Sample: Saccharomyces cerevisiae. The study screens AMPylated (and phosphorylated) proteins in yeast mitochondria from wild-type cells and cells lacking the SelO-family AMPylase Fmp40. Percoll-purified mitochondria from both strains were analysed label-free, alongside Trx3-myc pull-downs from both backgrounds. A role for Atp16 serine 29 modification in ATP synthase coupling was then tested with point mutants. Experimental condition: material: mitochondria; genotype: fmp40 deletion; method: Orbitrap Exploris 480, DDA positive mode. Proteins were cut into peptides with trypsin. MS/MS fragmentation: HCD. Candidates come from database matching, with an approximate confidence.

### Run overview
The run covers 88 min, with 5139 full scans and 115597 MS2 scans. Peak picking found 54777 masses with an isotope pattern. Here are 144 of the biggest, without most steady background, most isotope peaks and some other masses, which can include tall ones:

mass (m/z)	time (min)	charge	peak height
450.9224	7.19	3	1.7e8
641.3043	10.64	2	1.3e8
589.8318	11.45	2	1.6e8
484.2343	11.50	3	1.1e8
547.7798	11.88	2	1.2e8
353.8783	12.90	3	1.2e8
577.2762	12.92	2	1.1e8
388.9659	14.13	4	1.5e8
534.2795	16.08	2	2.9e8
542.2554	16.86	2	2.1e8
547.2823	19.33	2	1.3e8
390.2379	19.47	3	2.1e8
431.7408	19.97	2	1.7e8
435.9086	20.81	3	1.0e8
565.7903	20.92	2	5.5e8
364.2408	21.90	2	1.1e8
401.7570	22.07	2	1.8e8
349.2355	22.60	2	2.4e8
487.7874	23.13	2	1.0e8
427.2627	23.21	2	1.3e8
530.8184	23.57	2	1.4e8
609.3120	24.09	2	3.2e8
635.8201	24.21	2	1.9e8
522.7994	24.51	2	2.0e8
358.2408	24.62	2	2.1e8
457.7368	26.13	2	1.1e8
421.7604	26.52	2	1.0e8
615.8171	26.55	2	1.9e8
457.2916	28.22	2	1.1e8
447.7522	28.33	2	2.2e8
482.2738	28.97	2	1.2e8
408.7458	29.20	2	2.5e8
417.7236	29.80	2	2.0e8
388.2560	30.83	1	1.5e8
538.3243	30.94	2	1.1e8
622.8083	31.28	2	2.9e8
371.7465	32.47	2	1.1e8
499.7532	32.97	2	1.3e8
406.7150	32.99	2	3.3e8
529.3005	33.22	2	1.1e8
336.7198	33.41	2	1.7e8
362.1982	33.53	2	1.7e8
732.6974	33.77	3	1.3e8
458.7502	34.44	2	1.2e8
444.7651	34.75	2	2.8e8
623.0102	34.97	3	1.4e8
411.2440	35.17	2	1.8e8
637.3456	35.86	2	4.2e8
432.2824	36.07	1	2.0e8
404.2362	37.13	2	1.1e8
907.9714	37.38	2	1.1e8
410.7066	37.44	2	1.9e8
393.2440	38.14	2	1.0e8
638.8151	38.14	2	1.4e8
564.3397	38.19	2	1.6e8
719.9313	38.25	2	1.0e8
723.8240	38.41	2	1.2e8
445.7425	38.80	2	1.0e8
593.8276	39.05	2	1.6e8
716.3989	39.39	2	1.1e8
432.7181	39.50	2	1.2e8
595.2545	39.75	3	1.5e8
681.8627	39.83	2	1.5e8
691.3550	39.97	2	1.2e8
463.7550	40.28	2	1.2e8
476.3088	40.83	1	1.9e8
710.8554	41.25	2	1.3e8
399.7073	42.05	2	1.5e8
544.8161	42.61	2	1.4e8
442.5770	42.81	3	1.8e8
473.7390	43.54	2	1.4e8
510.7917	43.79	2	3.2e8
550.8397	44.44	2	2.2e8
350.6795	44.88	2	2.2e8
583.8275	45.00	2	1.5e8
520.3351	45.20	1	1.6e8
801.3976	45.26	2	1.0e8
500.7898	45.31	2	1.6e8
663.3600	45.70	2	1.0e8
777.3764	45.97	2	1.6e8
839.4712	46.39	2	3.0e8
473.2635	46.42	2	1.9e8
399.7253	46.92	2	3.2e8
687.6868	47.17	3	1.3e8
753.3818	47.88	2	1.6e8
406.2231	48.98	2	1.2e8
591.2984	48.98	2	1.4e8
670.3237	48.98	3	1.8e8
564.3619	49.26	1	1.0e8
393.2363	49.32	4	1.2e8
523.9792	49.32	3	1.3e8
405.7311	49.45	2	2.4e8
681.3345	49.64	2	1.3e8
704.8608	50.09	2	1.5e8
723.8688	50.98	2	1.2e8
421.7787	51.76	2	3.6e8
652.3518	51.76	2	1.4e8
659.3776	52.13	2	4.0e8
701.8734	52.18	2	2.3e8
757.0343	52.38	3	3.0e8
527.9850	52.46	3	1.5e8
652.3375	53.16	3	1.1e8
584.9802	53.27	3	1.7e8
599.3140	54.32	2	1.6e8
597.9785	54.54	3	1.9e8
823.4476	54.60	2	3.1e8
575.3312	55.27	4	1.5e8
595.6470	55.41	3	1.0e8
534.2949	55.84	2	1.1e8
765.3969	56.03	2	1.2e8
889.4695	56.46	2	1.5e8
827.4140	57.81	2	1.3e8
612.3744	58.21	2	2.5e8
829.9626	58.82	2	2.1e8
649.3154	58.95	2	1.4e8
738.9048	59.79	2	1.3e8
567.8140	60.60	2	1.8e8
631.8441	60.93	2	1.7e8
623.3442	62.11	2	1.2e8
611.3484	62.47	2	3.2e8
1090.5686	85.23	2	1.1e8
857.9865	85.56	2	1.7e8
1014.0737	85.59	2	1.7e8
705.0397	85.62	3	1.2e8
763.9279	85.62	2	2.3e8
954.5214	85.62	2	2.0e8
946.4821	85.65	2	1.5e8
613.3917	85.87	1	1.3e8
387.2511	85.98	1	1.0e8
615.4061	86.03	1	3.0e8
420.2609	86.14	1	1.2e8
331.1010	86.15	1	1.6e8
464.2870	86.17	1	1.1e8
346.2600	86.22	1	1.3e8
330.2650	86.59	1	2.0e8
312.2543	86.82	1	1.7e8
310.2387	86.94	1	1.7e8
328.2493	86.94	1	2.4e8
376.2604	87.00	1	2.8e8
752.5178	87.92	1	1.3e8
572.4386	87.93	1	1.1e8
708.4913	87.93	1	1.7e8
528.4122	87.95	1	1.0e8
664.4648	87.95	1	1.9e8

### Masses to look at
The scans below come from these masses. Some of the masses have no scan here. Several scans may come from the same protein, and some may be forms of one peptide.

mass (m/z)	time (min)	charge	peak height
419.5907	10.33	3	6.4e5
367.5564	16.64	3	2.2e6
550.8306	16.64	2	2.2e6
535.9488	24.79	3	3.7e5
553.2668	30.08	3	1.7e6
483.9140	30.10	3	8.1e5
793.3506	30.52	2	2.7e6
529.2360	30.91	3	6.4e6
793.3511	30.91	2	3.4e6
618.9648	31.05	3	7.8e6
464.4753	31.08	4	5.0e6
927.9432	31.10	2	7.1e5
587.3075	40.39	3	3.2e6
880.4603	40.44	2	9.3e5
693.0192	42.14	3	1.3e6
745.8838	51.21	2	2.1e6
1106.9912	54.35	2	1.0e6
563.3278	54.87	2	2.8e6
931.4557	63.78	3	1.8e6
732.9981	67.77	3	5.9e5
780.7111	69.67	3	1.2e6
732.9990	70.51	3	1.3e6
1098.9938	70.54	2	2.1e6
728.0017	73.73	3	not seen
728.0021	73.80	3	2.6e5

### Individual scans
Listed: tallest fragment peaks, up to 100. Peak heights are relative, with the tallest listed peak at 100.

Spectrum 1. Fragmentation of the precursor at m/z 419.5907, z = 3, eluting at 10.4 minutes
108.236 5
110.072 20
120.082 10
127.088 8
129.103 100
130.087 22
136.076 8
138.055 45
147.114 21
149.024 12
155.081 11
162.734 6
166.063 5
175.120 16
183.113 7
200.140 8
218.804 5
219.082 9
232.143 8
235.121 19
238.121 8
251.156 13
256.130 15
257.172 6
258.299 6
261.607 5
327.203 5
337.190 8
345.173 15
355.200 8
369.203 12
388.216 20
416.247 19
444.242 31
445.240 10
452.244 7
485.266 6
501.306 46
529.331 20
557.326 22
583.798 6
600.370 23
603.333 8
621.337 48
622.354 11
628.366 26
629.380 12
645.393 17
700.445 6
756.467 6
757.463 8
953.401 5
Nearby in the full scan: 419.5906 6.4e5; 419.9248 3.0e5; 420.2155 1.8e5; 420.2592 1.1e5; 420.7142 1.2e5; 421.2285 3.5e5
Ranking: {"RGMVLAKPGTVK": "almost certain"}
Protein: Elongation factor Tu, mitochondrial (TUF1, P02992)
Identified fragments:
- 147.114: y1
- 501.306: y5
- 251.156: y5(2+)
- 700.445: y7
- 345.173: b3
- 444.242: b4
- 557.326: b5
- 628.366: b6
- 756.467: b7
- 129.103: y1-H2O
- 130.087: y1-NH3
- 416.247: a4
- 529.331: a5
- 600.370: a6
- 238.121: int(PGT-H2O)
- 256.130: int(PGT)
- 355.200: int(PGTV)

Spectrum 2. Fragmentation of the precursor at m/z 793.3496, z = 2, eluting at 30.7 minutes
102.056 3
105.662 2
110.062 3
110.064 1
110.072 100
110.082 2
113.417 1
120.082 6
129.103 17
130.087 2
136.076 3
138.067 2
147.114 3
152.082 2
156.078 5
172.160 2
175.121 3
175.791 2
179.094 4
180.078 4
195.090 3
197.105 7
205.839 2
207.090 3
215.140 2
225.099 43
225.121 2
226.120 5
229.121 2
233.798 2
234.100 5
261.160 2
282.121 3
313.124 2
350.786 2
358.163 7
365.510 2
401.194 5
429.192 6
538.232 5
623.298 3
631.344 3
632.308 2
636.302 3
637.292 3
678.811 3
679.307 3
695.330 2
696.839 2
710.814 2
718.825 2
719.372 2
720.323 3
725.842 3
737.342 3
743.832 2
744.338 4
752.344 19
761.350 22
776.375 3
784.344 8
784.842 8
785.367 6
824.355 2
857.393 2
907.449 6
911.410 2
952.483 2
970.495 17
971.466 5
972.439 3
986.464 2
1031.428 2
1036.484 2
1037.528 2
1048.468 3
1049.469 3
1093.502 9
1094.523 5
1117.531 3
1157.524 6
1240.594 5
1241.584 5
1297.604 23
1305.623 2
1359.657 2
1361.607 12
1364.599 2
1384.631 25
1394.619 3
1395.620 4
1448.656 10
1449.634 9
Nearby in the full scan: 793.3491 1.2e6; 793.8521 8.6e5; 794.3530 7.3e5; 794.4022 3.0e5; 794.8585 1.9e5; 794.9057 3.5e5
Ranking: {"HSGFGENYRPQM(ox)F": "almost certain"}
Protein: Elongation factor Tu, mitochondrial (TUF1, P02992)
Identified fragments:
- 313.124: y2
- 538.232: y4
- 857.393: y6
- 971.466: y7
- 1157.524: y9
- 1361.607: y11
- 1448.656: y12
- 225.099: b2
- 282.121: b3
- 429.192: b4
- 1048.468: b9
- 637.292: b11(2+)
- 710.814: b12(2+)
- 907.449: y7-CH4SO
- 1297.604: y11-CH4SO
- 1384.631: y12-CH4SO
- 207.090: b2-H2O
- 1031.428: b9-NH3
- 197.105: a2
- 401.194: a4
- 761.350: precursor-CH4SO(2+)
- 784.344: precursor-H2O(2+)
- 784.842: precursor-NH3(2+)
- 102.056: immonium E
- 110.072: immonium H
- 120.082: immonium F
- 136.076: immonium Y
- 1049.469: b9 13C

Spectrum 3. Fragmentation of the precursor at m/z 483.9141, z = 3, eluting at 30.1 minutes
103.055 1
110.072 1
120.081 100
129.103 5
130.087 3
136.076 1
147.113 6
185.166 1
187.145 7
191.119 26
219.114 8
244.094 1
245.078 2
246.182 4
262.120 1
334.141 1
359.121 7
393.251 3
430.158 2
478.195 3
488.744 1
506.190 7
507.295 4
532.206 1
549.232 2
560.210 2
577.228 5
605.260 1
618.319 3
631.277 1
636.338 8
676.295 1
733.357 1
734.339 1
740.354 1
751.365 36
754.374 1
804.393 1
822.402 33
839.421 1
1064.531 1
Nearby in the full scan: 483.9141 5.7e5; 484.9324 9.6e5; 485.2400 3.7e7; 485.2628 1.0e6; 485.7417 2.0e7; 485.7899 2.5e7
Ranking: {"TISTAHVEYETAK": "more likely than not"}
Protein: Elongation factor Tu, mitochondrial (TUF1, P02992), if the peptide is right
Identified fragments:
- 147.113: y1
- 740.354: y6
- 488.744: y8(2+)
- 839.421: b8
- 129.103: y1-H2O
- 130.087: y1-NH3
- 822.402: y7-NH3
- 187.145: a2
- 110.072: immonium H
- 136.076: immonium Y

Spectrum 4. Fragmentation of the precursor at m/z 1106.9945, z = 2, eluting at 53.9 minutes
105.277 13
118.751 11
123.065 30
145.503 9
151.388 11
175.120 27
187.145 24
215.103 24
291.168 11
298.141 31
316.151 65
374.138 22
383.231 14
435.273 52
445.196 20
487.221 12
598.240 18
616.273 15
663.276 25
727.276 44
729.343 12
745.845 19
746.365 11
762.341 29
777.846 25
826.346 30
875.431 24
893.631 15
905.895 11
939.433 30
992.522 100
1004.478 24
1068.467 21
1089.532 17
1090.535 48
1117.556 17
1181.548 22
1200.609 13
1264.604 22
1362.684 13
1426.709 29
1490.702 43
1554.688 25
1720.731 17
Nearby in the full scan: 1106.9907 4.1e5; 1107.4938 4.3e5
Ranking: {"VDTIDDPEM(ox)LELVEMEM(diox)R": "about even", "VDTIDDPEM(ox)LELVEM(diox)EMR": "about even"}
Same sequence; the site is what is uncertain.
Protein: Elongation factor Tu, mitochondrial (TUF1, P02992)
Identified fragments (best match):
- 175.120: y1
- 598.240: y4
- 727.276: y5
- 826.346: y6
- 939.433: y7
- 1068.467: y8
- 1181.548: y9
- 1554.688: y12
- 777.846: y12(2+)
- 215.103: b2
- 316.151: b3
- 745.845: y12-CH4SO(2+)
- 298.141: b3-H2O
- 374.138: int(PEM(ox))
- 445.196: int(DTID)
- 487.221: int(PEM(ox)L)

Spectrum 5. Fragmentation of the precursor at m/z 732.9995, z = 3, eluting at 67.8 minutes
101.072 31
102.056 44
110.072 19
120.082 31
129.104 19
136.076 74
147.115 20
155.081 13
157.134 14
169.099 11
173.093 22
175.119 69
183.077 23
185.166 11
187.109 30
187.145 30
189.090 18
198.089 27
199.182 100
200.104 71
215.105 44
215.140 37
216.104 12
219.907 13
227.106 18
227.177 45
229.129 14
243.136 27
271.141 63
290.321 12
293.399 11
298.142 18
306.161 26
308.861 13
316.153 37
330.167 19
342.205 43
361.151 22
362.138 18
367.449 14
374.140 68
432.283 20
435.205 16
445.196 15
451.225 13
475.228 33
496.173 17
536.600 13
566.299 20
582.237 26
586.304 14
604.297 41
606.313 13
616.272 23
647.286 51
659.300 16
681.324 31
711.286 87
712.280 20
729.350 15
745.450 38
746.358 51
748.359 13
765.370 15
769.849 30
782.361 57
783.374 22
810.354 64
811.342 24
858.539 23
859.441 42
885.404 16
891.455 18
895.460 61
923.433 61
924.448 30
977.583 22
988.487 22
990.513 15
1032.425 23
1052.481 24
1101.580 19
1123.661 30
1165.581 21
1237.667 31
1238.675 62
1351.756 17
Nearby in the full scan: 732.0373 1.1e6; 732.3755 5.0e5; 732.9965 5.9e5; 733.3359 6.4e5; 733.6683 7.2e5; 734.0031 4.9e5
Ranking: {"VDTIDDPEM(ox)LELVEM(ox)EMR": "almost certain"}
Protein: Elongation factor Tu, mitochondrial (TUF1, P02992)
Identified fragments:
- 175.119: y1
- 306.161: y2
- 435.205: y3
- 582.237: y4
- 711.286: y5
- 810.354: y6
- 923.433: y7
- 1052.481: y8
- 1165.581: y9
- 769.849: y12(2+)
- 215.105: b2
- 316.153: b3
- 659.300: b6
- 885.404: b8
- 1032.425: b9
- 647.286: y5-CH4SO
- 746.358: y6-CH4SO
- 859.441: y7-CH4SO
- 988.487: y8-CH4SO
- 298.142: b3-H2O
- 187.109: a2
- 330.167: int(DTI)
- 374.140: int(PEM(ox))
- 445.196: int(DTID)
- 616.272: int(PEM(ox)LE)
- 729.350: int(PEM(ox)LEL)
- 102.056: immonium E
Likely also present: ILDYTIIEATAIK, charge 2, m/z 732.43; its peaks: y1 147.115, b2 227.177, b3 342.205, y4 432.283, b5 606.313, y7 745.450, y8 858.539, y11 1237.667

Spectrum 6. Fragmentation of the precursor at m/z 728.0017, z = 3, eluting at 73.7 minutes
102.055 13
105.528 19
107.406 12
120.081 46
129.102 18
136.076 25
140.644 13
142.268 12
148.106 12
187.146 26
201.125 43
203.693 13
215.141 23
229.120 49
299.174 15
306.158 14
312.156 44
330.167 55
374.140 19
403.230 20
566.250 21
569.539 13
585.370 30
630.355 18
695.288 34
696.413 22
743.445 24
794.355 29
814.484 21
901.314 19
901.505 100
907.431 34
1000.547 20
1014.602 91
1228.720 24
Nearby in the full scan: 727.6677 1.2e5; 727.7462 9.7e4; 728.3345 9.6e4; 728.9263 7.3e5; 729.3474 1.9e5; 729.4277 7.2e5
Ranking: {"VDTIDDPEM(ox)LELVEMEMR at M+1": "highly likely"}
Protein: Elongation factor Tu, mitochondrial (TUF1, P02992)
Identified fragments:
- 306.158: y2
- 566.250: y4
- 695.288: y5
- 794.355: y6
- 907.431: y7
- 102.055: immonium E

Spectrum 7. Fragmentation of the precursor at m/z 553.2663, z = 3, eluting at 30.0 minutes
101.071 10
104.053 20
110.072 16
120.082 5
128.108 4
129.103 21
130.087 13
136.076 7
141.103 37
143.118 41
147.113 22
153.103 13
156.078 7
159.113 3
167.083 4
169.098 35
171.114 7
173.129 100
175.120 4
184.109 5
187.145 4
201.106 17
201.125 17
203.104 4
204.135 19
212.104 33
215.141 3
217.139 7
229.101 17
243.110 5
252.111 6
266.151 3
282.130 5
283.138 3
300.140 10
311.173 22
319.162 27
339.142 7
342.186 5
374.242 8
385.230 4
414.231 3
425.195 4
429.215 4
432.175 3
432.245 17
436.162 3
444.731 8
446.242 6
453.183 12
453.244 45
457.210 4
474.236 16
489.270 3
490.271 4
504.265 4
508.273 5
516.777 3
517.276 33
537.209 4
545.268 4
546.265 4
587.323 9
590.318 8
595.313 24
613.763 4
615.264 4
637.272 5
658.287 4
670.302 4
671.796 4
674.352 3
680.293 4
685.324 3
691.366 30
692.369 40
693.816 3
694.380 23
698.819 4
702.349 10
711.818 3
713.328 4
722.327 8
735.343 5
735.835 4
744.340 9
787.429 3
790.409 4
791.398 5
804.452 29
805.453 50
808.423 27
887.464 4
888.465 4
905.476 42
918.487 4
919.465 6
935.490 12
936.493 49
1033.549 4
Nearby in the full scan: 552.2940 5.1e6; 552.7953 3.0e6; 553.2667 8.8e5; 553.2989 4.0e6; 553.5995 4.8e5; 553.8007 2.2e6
Ranking: unknown

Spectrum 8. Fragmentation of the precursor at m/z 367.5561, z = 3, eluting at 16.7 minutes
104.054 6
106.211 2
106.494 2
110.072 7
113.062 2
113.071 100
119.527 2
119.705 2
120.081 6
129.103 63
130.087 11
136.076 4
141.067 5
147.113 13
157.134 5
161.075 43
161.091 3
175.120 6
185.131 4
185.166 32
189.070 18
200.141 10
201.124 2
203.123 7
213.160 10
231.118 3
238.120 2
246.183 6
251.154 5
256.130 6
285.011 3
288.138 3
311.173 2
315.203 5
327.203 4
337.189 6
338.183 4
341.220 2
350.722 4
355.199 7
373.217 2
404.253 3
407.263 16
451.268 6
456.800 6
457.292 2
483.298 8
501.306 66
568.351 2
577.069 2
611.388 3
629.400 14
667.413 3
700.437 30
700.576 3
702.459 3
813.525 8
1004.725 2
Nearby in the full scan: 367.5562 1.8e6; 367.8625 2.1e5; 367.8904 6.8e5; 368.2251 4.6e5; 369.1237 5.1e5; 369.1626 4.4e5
Relative to scan 1, the neutral mass is about 156.10 Da lighter. The peaks in common include scan 1's y1, y5, y5(2+) and y7. Shifted by that mass: that scan's b3 to 189.070 (b2 here), b4 to 288.138 (b3 here).
Ranking: {"GMVLAKPGTVK": "almost certain"}
Protein: Elongation factor Tu, mitochondrial (TUF1, P02992)
Identified fragments:
- 147.113: y1
- 246.183: y2
- 404.253: y4
- 501.306: y5
- 251.154: y5(2+)
- 629.400: y6
- 315.203: y6(2+)
- 700.437: y7
- 350.722: y7(2+)
- 813.525: y8
- 407.263: y8(2+)
- 456.800: y9(2+)
- 189.070: b2
- 288.138: b3
- 129.103: y1-H2O
- 130.087: y1-NH3
- 483.298: y5-H2O
- 611.388: y6-H2O
- 161.075: a2
- 185.166: int(VL-CO)
- 200.141: int(AK)
- 201.124: int(TV)
- 203.123: int(MV-CO)
- 213.160: int(VL)
- 231.118: int(MV)
- 238.120: int(PGT-H2O)
- 256.130: int(PGT)
- 355.199: int(PGTV)
- 104.054: immonium M

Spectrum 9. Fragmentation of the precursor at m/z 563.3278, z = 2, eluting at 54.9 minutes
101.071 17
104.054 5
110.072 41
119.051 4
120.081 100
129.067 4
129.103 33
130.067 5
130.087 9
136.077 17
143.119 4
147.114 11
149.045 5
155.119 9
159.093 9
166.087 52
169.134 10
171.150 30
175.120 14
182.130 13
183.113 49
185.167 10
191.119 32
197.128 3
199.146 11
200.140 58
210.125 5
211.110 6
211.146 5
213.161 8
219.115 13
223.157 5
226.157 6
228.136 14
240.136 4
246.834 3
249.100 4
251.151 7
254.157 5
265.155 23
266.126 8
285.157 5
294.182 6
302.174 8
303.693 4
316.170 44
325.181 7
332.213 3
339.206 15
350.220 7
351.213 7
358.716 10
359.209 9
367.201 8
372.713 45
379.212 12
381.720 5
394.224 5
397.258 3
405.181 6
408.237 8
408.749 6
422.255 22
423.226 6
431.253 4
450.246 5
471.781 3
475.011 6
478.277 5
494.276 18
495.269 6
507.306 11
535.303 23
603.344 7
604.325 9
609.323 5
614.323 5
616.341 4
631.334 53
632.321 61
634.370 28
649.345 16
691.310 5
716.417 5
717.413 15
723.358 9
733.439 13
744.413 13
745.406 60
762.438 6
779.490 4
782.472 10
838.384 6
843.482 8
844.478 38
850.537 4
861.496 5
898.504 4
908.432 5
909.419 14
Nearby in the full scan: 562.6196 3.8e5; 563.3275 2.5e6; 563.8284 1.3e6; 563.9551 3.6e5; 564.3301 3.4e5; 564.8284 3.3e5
Ranking: {"QVGVQHIVVF": "almost certain"}
Protein: Elongation factor Tu, mitochondrial (TUF1, P02992)
Identified fragments:
- 166.087: y1
- 265.155: y2
- 898.504: y8
- 228.136: b2
- 285.157: b3
- 649.345: b6
- 325.181: b6(2+)
- 762.438: b7
- 381.720: b7(2+)
- 861.496: b8
- 431.253: b8(2+)
- 210.125: b2-H2O
- 211.110: b2-NH3
- 367.201: b4-NH3
- 494.276: b5-H2O
- 631.334: b6-H2O
- 632.321: b6-NH3
- 316.170: b6-H2O(2+)
- 744.413: b7-H2O
- 745.406: b7-NH3
- 372.713: b7-H2O(2+)
- 843.482: b8-H2O
- 844.478: b8-NH3
- 422.255: b8-H2O(2+)
- 471.781: b9-H2O(2+)
- 101.071: a1
- 200.140: a2
- 171.150: int(VV-CO)
- 185.167: int(IV-CO)
- 199.146: int(VV)
- 213.161: int(IV)
- 223.157: int(HI-CO)
- 251.151: int(HI)
- 266.126: int(QH)
- 350.220: int(HIV)
- 379.212: int(QHI)
- 478.277: int(VQHI)
- 110.072: immonium H
- 120.081: immonium F

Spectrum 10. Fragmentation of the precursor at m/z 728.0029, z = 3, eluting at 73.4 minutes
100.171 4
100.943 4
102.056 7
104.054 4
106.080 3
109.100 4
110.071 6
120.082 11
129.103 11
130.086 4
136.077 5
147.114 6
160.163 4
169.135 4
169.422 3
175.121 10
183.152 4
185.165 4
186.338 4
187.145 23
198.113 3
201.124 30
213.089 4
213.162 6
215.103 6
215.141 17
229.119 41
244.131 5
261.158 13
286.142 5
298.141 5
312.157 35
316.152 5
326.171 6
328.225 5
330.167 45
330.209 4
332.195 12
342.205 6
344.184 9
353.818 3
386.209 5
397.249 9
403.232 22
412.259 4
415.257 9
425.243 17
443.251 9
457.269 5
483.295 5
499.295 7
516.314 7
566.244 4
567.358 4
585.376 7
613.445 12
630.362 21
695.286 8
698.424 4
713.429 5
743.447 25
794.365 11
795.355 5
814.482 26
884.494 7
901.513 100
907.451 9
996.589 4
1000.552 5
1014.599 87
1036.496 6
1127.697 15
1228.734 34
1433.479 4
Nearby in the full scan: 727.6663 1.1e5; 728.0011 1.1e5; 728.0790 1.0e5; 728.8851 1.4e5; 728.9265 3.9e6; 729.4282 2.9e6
Ranking: {"VDTIDDPEM(ox)LELVEMEMR at M+1": "highly likely"}
Protein: Elongation factor Tu, mitochondrial (TUF1, P02992)
Identified fragments:
- 175.121: y1
- 566.244: y4
- 695.286: y5
- 794.365: y6
- 907.451: y7
- 1036.496: y8
- 215.103: b2
- 316.152: b3
- 298.141: b3-H2O
- 102.056: immonium E
- 104.054: immonium M

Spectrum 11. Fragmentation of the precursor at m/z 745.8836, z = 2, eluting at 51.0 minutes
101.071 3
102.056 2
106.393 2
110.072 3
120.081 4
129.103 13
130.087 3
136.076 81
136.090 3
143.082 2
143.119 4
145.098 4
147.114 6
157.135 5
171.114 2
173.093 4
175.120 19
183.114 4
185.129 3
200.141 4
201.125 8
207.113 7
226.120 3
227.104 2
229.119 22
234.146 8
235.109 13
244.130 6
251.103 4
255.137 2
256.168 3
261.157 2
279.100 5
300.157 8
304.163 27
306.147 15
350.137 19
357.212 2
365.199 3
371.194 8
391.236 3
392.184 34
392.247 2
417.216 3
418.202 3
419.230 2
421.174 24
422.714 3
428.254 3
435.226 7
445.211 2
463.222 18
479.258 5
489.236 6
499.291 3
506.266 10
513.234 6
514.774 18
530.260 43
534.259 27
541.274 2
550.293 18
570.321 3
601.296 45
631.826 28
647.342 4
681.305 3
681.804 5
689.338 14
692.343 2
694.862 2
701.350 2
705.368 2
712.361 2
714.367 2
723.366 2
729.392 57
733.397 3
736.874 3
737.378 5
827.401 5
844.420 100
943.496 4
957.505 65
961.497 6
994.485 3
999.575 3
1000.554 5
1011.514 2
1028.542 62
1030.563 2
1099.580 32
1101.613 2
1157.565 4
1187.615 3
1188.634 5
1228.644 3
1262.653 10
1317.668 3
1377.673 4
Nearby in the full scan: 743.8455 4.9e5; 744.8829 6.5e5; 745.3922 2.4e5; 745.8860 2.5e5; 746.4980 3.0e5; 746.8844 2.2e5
Ranking: {"LDYAAIDKAPEER": "almost certain"}
Protein: Elongation factor Tu, mitochondrial (TUF1, P02992)
Identified fragments:
- 175.120: y1
- 304.163: y2
- 530.260: y4
- 601.296: y5
- 729.392: y6
- 365.199: y6(2+)
- 844.420: y7
- 422.714: y7(2+)
- 957.505: y8
- 479.258: y8(2+)
- 1028.542: y9
- 514.774: y9(2+)
- 1099.580: y10
- 550.293: y10(2+)
- 1262.653: y11
- 631.826: y11(2+)
- 1377.673: y12
- 689.338: y12(2+)
- 229.119: b2
- 392.184: b3
- 463.222: b4
- 534.259: b5
- 647.342: b6
- 961.497: b9
- 513.234: y4-NH3
- 712.361: y6-NH3
- 827.401: y7-NH3
- 1011.514: y9-NH3
- 506.266: y9-NH3(2+)
- 445.211: b4-H2O
- 943.496: b9-H2O
- 201.125: a2
- 435.226: a4
- 736.874: precursor-H2O(2+)
- 143.082: int(AA)
- 157.135: int(AI-CO)
- 185.129: int(AI)
- 200.141: int(KA)
- 207.113: int(YA-CO)
- 227.104: int(PE)
- 235.109: int(YA)
- 244.130: int(DK)
- 251.103: int(DY-CO)
- 256.168: int(AAI)
- 279.100: int(DY)
- 300.157: int(AID)
- 306.147: int(YAA)
- 350.137: int(DYA)
- 357.212: int(IDK)
- 371.194: int(AAID)
- 419.230: int(YAAI)
- 421.174: int(DYAA)
- 428.254: int(AIDK)
- 102.056: immonium E
- 136.076: immonium Y
- 737.378: precursor-H2O(2+) 13C

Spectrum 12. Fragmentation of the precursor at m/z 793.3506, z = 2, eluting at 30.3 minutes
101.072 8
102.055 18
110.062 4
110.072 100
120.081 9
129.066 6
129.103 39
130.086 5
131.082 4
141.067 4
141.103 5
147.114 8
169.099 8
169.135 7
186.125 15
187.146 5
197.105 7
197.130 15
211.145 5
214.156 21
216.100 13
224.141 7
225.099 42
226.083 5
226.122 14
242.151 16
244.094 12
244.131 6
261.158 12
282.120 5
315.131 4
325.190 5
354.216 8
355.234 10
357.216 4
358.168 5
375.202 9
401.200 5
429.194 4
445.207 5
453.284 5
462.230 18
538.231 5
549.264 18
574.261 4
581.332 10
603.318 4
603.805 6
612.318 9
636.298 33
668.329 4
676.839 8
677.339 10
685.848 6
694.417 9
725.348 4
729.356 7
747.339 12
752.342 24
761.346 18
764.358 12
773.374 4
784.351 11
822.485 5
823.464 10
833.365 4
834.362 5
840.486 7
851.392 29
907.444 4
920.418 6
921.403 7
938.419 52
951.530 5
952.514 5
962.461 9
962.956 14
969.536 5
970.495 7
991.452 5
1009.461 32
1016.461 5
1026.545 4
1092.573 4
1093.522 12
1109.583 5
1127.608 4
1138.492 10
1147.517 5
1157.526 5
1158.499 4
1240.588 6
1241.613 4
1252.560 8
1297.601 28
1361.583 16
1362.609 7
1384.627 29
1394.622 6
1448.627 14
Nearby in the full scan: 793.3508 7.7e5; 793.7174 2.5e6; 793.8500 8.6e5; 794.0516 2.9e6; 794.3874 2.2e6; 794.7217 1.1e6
Ranking: {"HSGFGENYRPQM(ox)F": "about even"}
Protein: Elongation factor Tu, mitochondrial (TUF1, P02992), if the peptide is right
Identified fragments:
- 538.231: y4
- 1157.526: y9
- 1361.583: y11
- 1448.627: y12
- 225.099: b2
- 282.120: b3
- 429.194: b4
- 907.444: y7-CH4SO
- 1297.601: y11-CH4SO
- 1384.627: y12-CH4SO
- 197.105: a2
- 761.346: precursor-CH4SO(2+)
- 784.351: precursor-H2O(2+)
- 101.072: immonium Q
- 102.055: immonium E
- 110.072: immonium H
- 120.081: immonium F

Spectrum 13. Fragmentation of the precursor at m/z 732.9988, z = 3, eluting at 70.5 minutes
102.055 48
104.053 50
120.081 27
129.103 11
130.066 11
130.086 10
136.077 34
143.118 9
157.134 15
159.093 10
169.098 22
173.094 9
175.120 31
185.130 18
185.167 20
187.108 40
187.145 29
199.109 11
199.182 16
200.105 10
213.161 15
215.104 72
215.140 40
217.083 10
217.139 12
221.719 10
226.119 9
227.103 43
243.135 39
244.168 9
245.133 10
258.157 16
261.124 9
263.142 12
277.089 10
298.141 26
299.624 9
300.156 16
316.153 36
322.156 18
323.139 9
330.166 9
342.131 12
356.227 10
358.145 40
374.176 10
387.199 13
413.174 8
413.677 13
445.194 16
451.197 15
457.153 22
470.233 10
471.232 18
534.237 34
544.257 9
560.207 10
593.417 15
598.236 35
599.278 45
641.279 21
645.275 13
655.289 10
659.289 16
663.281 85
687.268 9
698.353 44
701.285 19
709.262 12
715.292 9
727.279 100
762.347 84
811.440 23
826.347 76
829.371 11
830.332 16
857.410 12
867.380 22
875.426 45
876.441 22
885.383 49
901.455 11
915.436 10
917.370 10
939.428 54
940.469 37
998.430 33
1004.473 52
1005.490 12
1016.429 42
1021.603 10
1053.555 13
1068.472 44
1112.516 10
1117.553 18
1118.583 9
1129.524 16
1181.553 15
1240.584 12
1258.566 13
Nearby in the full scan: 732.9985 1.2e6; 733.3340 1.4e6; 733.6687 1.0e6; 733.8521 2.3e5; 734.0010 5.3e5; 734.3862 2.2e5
Same precursor as scan 5, but 3 min later. A modification may sit on another residue here, which would move the fragments between the two sites. The peaks in common include that scan's b2, b3, b6 and y1.
Ranking: {"VDTIDDPEMLELVEM(ox)EM(ox)R": "almost certain"}
Protein: Elongation factor Tu, mitochondrial (TUF1, P02992)
Identified fragments:
- 175.120: y1
- 322.156: y2
- 451.197: y3
- 598.236: y4
- 299.624: y4(2+)
- 727.279: y5
- 826.347: y6
- 413.677: y6(2+)
- 939.428: y7
- 1068.472: y8
- 1181.553: y9
- 215.104: b2
- 316.153: b3
- 544.257: b5
- 659.289: b6
- 885.383: b8
- 1016.429: b9
- 1129.524: b10
- 1258.566: b11
- 258.157: y2-CH4SO
- 387.199: y3-CH4SO
- 534.237: y4-CH4SO
- 663.281: y5-CH4SO
- 709.262: y5-H2O
- 762.347: y6-CH4SO
- 1004.473: y8-CH4SO
- 298.141: b3-H2O
- 641.279: b6-H2O
- 867.380: b8-H2O
- 998.430: b9-H2O
- 187.108: a2
- 330.166: int(DTI)
- 342.131: int(DPE)
- 358.145: int(PEM)
- 374.176: int(EML)
- 445.194: int(DTID)
- 471.232: int(PEML)
- 102.055: immonium E
- 104.053: immonium M

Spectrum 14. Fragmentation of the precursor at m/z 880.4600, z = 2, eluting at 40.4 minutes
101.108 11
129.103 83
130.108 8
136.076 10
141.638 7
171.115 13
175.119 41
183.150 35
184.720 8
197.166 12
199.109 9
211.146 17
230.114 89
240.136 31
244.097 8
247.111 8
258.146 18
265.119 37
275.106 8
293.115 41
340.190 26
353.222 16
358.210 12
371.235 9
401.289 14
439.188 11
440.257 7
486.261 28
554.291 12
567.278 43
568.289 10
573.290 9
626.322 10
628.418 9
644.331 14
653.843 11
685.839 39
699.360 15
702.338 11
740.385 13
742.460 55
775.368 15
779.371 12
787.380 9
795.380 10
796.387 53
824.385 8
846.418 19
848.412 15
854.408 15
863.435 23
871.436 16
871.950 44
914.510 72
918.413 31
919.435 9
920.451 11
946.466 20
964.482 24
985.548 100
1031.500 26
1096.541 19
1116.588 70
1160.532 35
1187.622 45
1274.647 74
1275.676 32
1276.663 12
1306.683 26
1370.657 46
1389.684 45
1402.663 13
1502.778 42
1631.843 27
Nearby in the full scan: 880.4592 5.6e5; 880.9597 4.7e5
Ranking: {"KELDSAMAGDNAGVLLR": "almost certain"}
Protein: Elongation factor Tu, mitochondrial (TUF1, P02992)
Identified fragments:
- 175.119: y1
- 401.289: y3
- 628.418: y6
- 742.460: y7
- 914.510: y9
- 985.548: y10
- 1116.588: y11
- 1187.622: y12
- 1274.647: y13
- 1389.684: y14
- 1502.778: y15
- 258.146: b2
- 371.235: b3
- 486.261: b4
- 573.290: b5
- 644.331: b6
- 775.368: b7
- 240.136: b2-H2O
- 353.222: b3-H2O
- 626.322: b6-H2O
- 101.108: a1
- 871.950: precursor-NH3(2+)

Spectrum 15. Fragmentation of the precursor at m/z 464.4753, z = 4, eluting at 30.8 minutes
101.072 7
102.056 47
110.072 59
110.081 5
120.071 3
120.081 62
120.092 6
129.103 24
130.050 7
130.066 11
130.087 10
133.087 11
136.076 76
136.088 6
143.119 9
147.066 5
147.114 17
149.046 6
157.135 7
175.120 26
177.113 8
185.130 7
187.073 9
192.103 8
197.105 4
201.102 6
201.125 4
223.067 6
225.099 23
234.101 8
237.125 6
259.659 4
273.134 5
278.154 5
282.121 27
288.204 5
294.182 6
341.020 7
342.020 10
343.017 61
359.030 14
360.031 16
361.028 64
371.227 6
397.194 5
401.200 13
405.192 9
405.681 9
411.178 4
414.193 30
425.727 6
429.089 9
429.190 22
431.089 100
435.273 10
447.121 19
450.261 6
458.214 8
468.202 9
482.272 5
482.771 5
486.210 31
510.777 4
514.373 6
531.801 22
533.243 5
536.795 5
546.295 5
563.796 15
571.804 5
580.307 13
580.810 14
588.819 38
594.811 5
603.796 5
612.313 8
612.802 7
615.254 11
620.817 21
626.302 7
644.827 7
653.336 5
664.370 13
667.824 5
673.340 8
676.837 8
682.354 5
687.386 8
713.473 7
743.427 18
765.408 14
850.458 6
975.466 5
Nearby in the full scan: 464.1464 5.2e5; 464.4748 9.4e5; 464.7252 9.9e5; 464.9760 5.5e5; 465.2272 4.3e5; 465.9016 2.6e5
Against scan 2, the neutral mass is about 269.19 Da heavier. Shared peaks include scan 2's b2, b3 and b4.
Ranking: {"HSGFGENYRPQM(ox)FIR": "almost certain"}
Protein: Elongation factor Tu, mitochondrial (TUF1, P02992)
Identified fragments:
- 175.120: y1
- 288.204: y2
- 435.273: y3
- 563.796: y8(2+)
- 620.817: y9(2+)
- 225.099: b2
- 282.121: b3
- 429.190: b4
- 486.210: b5
- 615.254: b6
- 743.427: y6-CH4SO
- 531.801: y8-CH4SO(2+)
- 588.819: y9-CH4SO(2+)
- 411.178: b4-H2O
- 468.202: b5-H2O
- 197.105: a2
- 458.214: a5
- 101.072: immonium Q
- 102.056: immonium E
- 110.072: immonium H
- 120.081: immonium F
- 136.076: immonium Y

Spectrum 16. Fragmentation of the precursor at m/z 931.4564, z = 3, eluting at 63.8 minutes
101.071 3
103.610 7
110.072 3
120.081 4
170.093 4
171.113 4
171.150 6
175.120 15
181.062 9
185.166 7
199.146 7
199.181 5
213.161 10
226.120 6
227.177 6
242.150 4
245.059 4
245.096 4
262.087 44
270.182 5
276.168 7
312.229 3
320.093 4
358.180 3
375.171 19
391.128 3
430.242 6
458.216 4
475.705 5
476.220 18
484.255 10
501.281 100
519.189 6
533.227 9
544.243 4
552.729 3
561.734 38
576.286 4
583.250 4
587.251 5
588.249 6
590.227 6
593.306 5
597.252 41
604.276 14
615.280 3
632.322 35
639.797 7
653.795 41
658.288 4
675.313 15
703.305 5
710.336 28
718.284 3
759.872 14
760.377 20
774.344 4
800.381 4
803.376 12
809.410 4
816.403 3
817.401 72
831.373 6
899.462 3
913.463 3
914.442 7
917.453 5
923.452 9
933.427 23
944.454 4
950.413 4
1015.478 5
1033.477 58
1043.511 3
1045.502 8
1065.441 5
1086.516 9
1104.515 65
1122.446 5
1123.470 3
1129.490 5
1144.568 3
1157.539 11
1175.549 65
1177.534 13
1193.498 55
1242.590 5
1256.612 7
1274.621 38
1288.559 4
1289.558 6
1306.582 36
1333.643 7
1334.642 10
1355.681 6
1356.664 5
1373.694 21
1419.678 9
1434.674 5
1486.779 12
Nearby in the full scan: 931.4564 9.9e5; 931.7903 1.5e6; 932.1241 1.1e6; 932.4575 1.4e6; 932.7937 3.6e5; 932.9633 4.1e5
Ranking: {"NM(ox)ITGAAQM(ox)DGAIIVVAATDGQMPQTR": "almost certain"}
Protein: Elongation factor Tu, mitochondrial (TUF1, P02992)
Identified fragments:
- 175.120: y1
- 276.168: y2
- 501.281: y4
- 632.322: y5
- 760.377: y6
- 817.401: y7
- 1033.477: y9
- 1104.515: y10
- 1175.549: y11
- 1274.621: y12
- 1373.694: y13
- 1486.779: y14
- 262.087: b2
- 375.171: b3
- 476.220: b4
- 604.276: b6
- 675.313: b7
- 803.376: b8
- 950.413: b9
- 1065.441: b10
- 1193.498: b12
- 1306.582: b13
- 1419.678: b14
- 484.255: y4-NH3
- 800.381: y7-NH3
- 544.243: y10-NH3(2+)
- 1157.539: y11-H2O
- 1256.612: y12-H2O
- 1355.681: y13-H2O
- 1356.664: y13-NH3
- 913.463: y18-NH3(2+)
- 245.059: b2-NH3
- 587.251: b6-NH3
- 658.288: b7-NH3
- 1242.590: b13-CH4SO
- 1289.558: b13-NH3
- 576.286: a6
- 171.113: int(VA)
- 171.150: int(VV-CO)
- 185.166: int(IV-CO)
- 199.146: int(VV)
- 199.181: int(II-CO)
- 213.161: int(IV)
- 226.120: int(PQ)
- 227.177: int(II)
- 242.150: int(GAI)
- 270.182: int(VVA)
- 312.229: int(IVV)
- 320.093: int(M(ox)DG)
- 391.128: int(QM(ox)D)
- 101.071: immonium Q

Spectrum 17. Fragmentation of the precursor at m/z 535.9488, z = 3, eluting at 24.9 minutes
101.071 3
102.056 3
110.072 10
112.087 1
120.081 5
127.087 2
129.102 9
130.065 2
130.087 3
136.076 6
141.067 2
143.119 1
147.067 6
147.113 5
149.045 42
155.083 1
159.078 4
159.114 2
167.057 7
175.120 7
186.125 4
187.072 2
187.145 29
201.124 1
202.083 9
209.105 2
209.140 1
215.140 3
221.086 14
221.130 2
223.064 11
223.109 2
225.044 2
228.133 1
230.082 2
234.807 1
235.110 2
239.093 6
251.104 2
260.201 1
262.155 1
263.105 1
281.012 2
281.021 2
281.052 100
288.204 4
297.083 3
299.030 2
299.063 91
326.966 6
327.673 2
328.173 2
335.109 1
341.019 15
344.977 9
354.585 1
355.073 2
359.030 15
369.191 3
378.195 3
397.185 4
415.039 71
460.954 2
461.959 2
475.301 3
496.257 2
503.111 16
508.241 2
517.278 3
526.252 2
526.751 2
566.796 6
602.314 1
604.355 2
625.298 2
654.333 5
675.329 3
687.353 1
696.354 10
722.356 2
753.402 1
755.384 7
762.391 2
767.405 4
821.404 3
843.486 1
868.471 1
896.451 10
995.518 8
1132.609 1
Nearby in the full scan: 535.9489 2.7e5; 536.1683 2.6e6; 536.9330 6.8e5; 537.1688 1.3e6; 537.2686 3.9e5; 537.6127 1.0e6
Ranking: {"TISTAHVEYETAKR": "highly likely"}
Protein: Elongation factor Tu, mitochondrial (TUF1, P02992)
Identified fragments:
- 175.120: y1
- 475.301: y4
- 604.355: y5
- 767.405: y6
- 896.451: y7
- 995.518: y8
- 566.796: y9(2+)
- 602.314: y10(2+)
- 696.354: y12(2+)
- 215.140: b2
- 687.353: y12-H2O(2+)
- 187.145: a2
- 102.056: immonium E
- 110.072: immonium H
- 112.087: immonium R-NH3
- 136.076: immonium Y

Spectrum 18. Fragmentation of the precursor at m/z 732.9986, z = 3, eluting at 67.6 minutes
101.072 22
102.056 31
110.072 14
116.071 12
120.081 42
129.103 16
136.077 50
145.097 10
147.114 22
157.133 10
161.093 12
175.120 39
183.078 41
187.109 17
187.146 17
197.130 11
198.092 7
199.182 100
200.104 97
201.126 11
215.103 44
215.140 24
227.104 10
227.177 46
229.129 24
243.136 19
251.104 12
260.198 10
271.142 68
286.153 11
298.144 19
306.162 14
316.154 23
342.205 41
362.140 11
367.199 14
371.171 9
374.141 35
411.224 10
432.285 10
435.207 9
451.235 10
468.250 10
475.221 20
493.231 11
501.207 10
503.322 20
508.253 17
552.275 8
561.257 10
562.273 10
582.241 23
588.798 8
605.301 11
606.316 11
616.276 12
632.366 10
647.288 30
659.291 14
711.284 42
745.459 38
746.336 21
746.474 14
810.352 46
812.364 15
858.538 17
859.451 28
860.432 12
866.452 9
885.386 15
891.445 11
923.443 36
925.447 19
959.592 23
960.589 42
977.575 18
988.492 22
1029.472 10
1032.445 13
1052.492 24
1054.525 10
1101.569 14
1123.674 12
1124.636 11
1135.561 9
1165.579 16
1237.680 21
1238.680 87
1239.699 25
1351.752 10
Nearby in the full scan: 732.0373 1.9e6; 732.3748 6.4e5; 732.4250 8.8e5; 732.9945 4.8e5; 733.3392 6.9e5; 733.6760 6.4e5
The same precursor as scan 13, but 3 min earlier. A modification may sit on another residue here, which would move the fragments between the two sites. The peaks in common include that scan's b2, b3, b6, b8 and y1.
Ranking: {"VDTIDDPEM(ox)LELVEM(ox)EMR": "almost certain"}
Protein: Elongation factor Tu, mitochondrial (TUF1, P02992)
Identified fragments:
- 175.120: y1
- 306.162: y2
- 435.207: y3
- 582.241: y4
- 711.284: y5
- 810.352: y6
- 923.443: y7
- 1052.492: y8
- 1165.579: y9
- 215.103: b2
- 316.154: b3
- 659.291: b6
- 885.386: b8
- 1032.445: b9
- 647.288: y5-CH4SO
- 1101.569: y9-CH4SO
- 298.144: b3-H2O
- 411.224: b4-H2O
- 187.109: a2
- 102.056: immonium E
Likely also present: ILDYTIIEATAIK, charge 2, m/z 732.43; its peaks: y1 147.114, b2 227.177, y2 260.198, b3 342.205, y4 432.285, y5 503.322, b5 606.316, y6 632.366, y8 858.538, y11 1237.680

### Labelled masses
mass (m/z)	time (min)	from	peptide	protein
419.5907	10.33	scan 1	RGMVLAKPGTVK	TUF1
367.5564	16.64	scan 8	GMVLAKPGTVK	TUF1
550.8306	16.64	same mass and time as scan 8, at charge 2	GMVLAKPGTVK	TUF1
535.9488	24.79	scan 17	TISTAHVEYETAKR	TUF1
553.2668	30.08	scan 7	unassigned	-
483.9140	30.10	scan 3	TISTAHVEYETAK (uncertain)	TUF1, if the peptide is right
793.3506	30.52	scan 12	HSGFGENYRPQM(ox)F (only a guess)	TUF1, if the peptide is right
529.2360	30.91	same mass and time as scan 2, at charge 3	HSGFGENYRPQM(ox)F	TUF1
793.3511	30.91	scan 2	HSGFGENYRPQM(ox)F	TUF1
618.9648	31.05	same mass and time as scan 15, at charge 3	HSGFGENYRPQM(ox)FIR	TUF1
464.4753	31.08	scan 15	HSGFGENYRPQM(ox)FIR	TUF1
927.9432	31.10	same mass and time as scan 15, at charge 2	HSGFGENYRPQM(ox)FIR	TUF1
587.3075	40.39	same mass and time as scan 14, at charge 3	KELDSAMAGDNAGVLLR	TUF1
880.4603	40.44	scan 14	KELDSAMAGDNAGVLLR	TUF1
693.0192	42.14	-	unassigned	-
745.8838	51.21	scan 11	LDYAAIDKAPEER	TUF1
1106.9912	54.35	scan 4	VDTIDDPEM(ox)LELVEMEM(diox)R (site uncertain)	TUF1
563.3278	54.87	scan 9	QVGVQHIVVF	TUF1
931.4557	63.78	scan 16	NM(ox)ITGAAQM(ox)DGAIIVVAATDGQMPQTR	TUF1
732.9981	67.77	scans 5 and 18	VDTIDDPEM(ox)LELVEM(ox)EMR	TUF1
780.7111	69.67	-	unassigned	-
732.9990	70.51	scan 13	VDTIDDPEMLELVEM(ox)EM(ox)R	TUF1
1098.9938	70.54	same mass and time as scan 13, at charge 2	VDTIDDPEMLELVEM(ox)EM(ox)R	TUF1
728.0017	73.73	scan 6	VDTIDDPEM(ox)LELVEMEMR at M+1	TUF1
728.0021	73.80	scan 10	VDTIDDPEM(ox)LELVEMEMR at M+1	TUF1

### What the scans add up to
- Scans 1, 2, 4, 5, 6, 8, 9, 10, 11, 13, 14, 15, 16, 17 and 18: 10 peptides of Elongation factor Tu, mitochondrial (TUF1, P02992). These scans cover residues 81-93, 98-111, 127-153, 161-170, 174-191, 303-319, 328-339 and 359-373 of its 437 residues. Scans 3 and 12 may belong here too.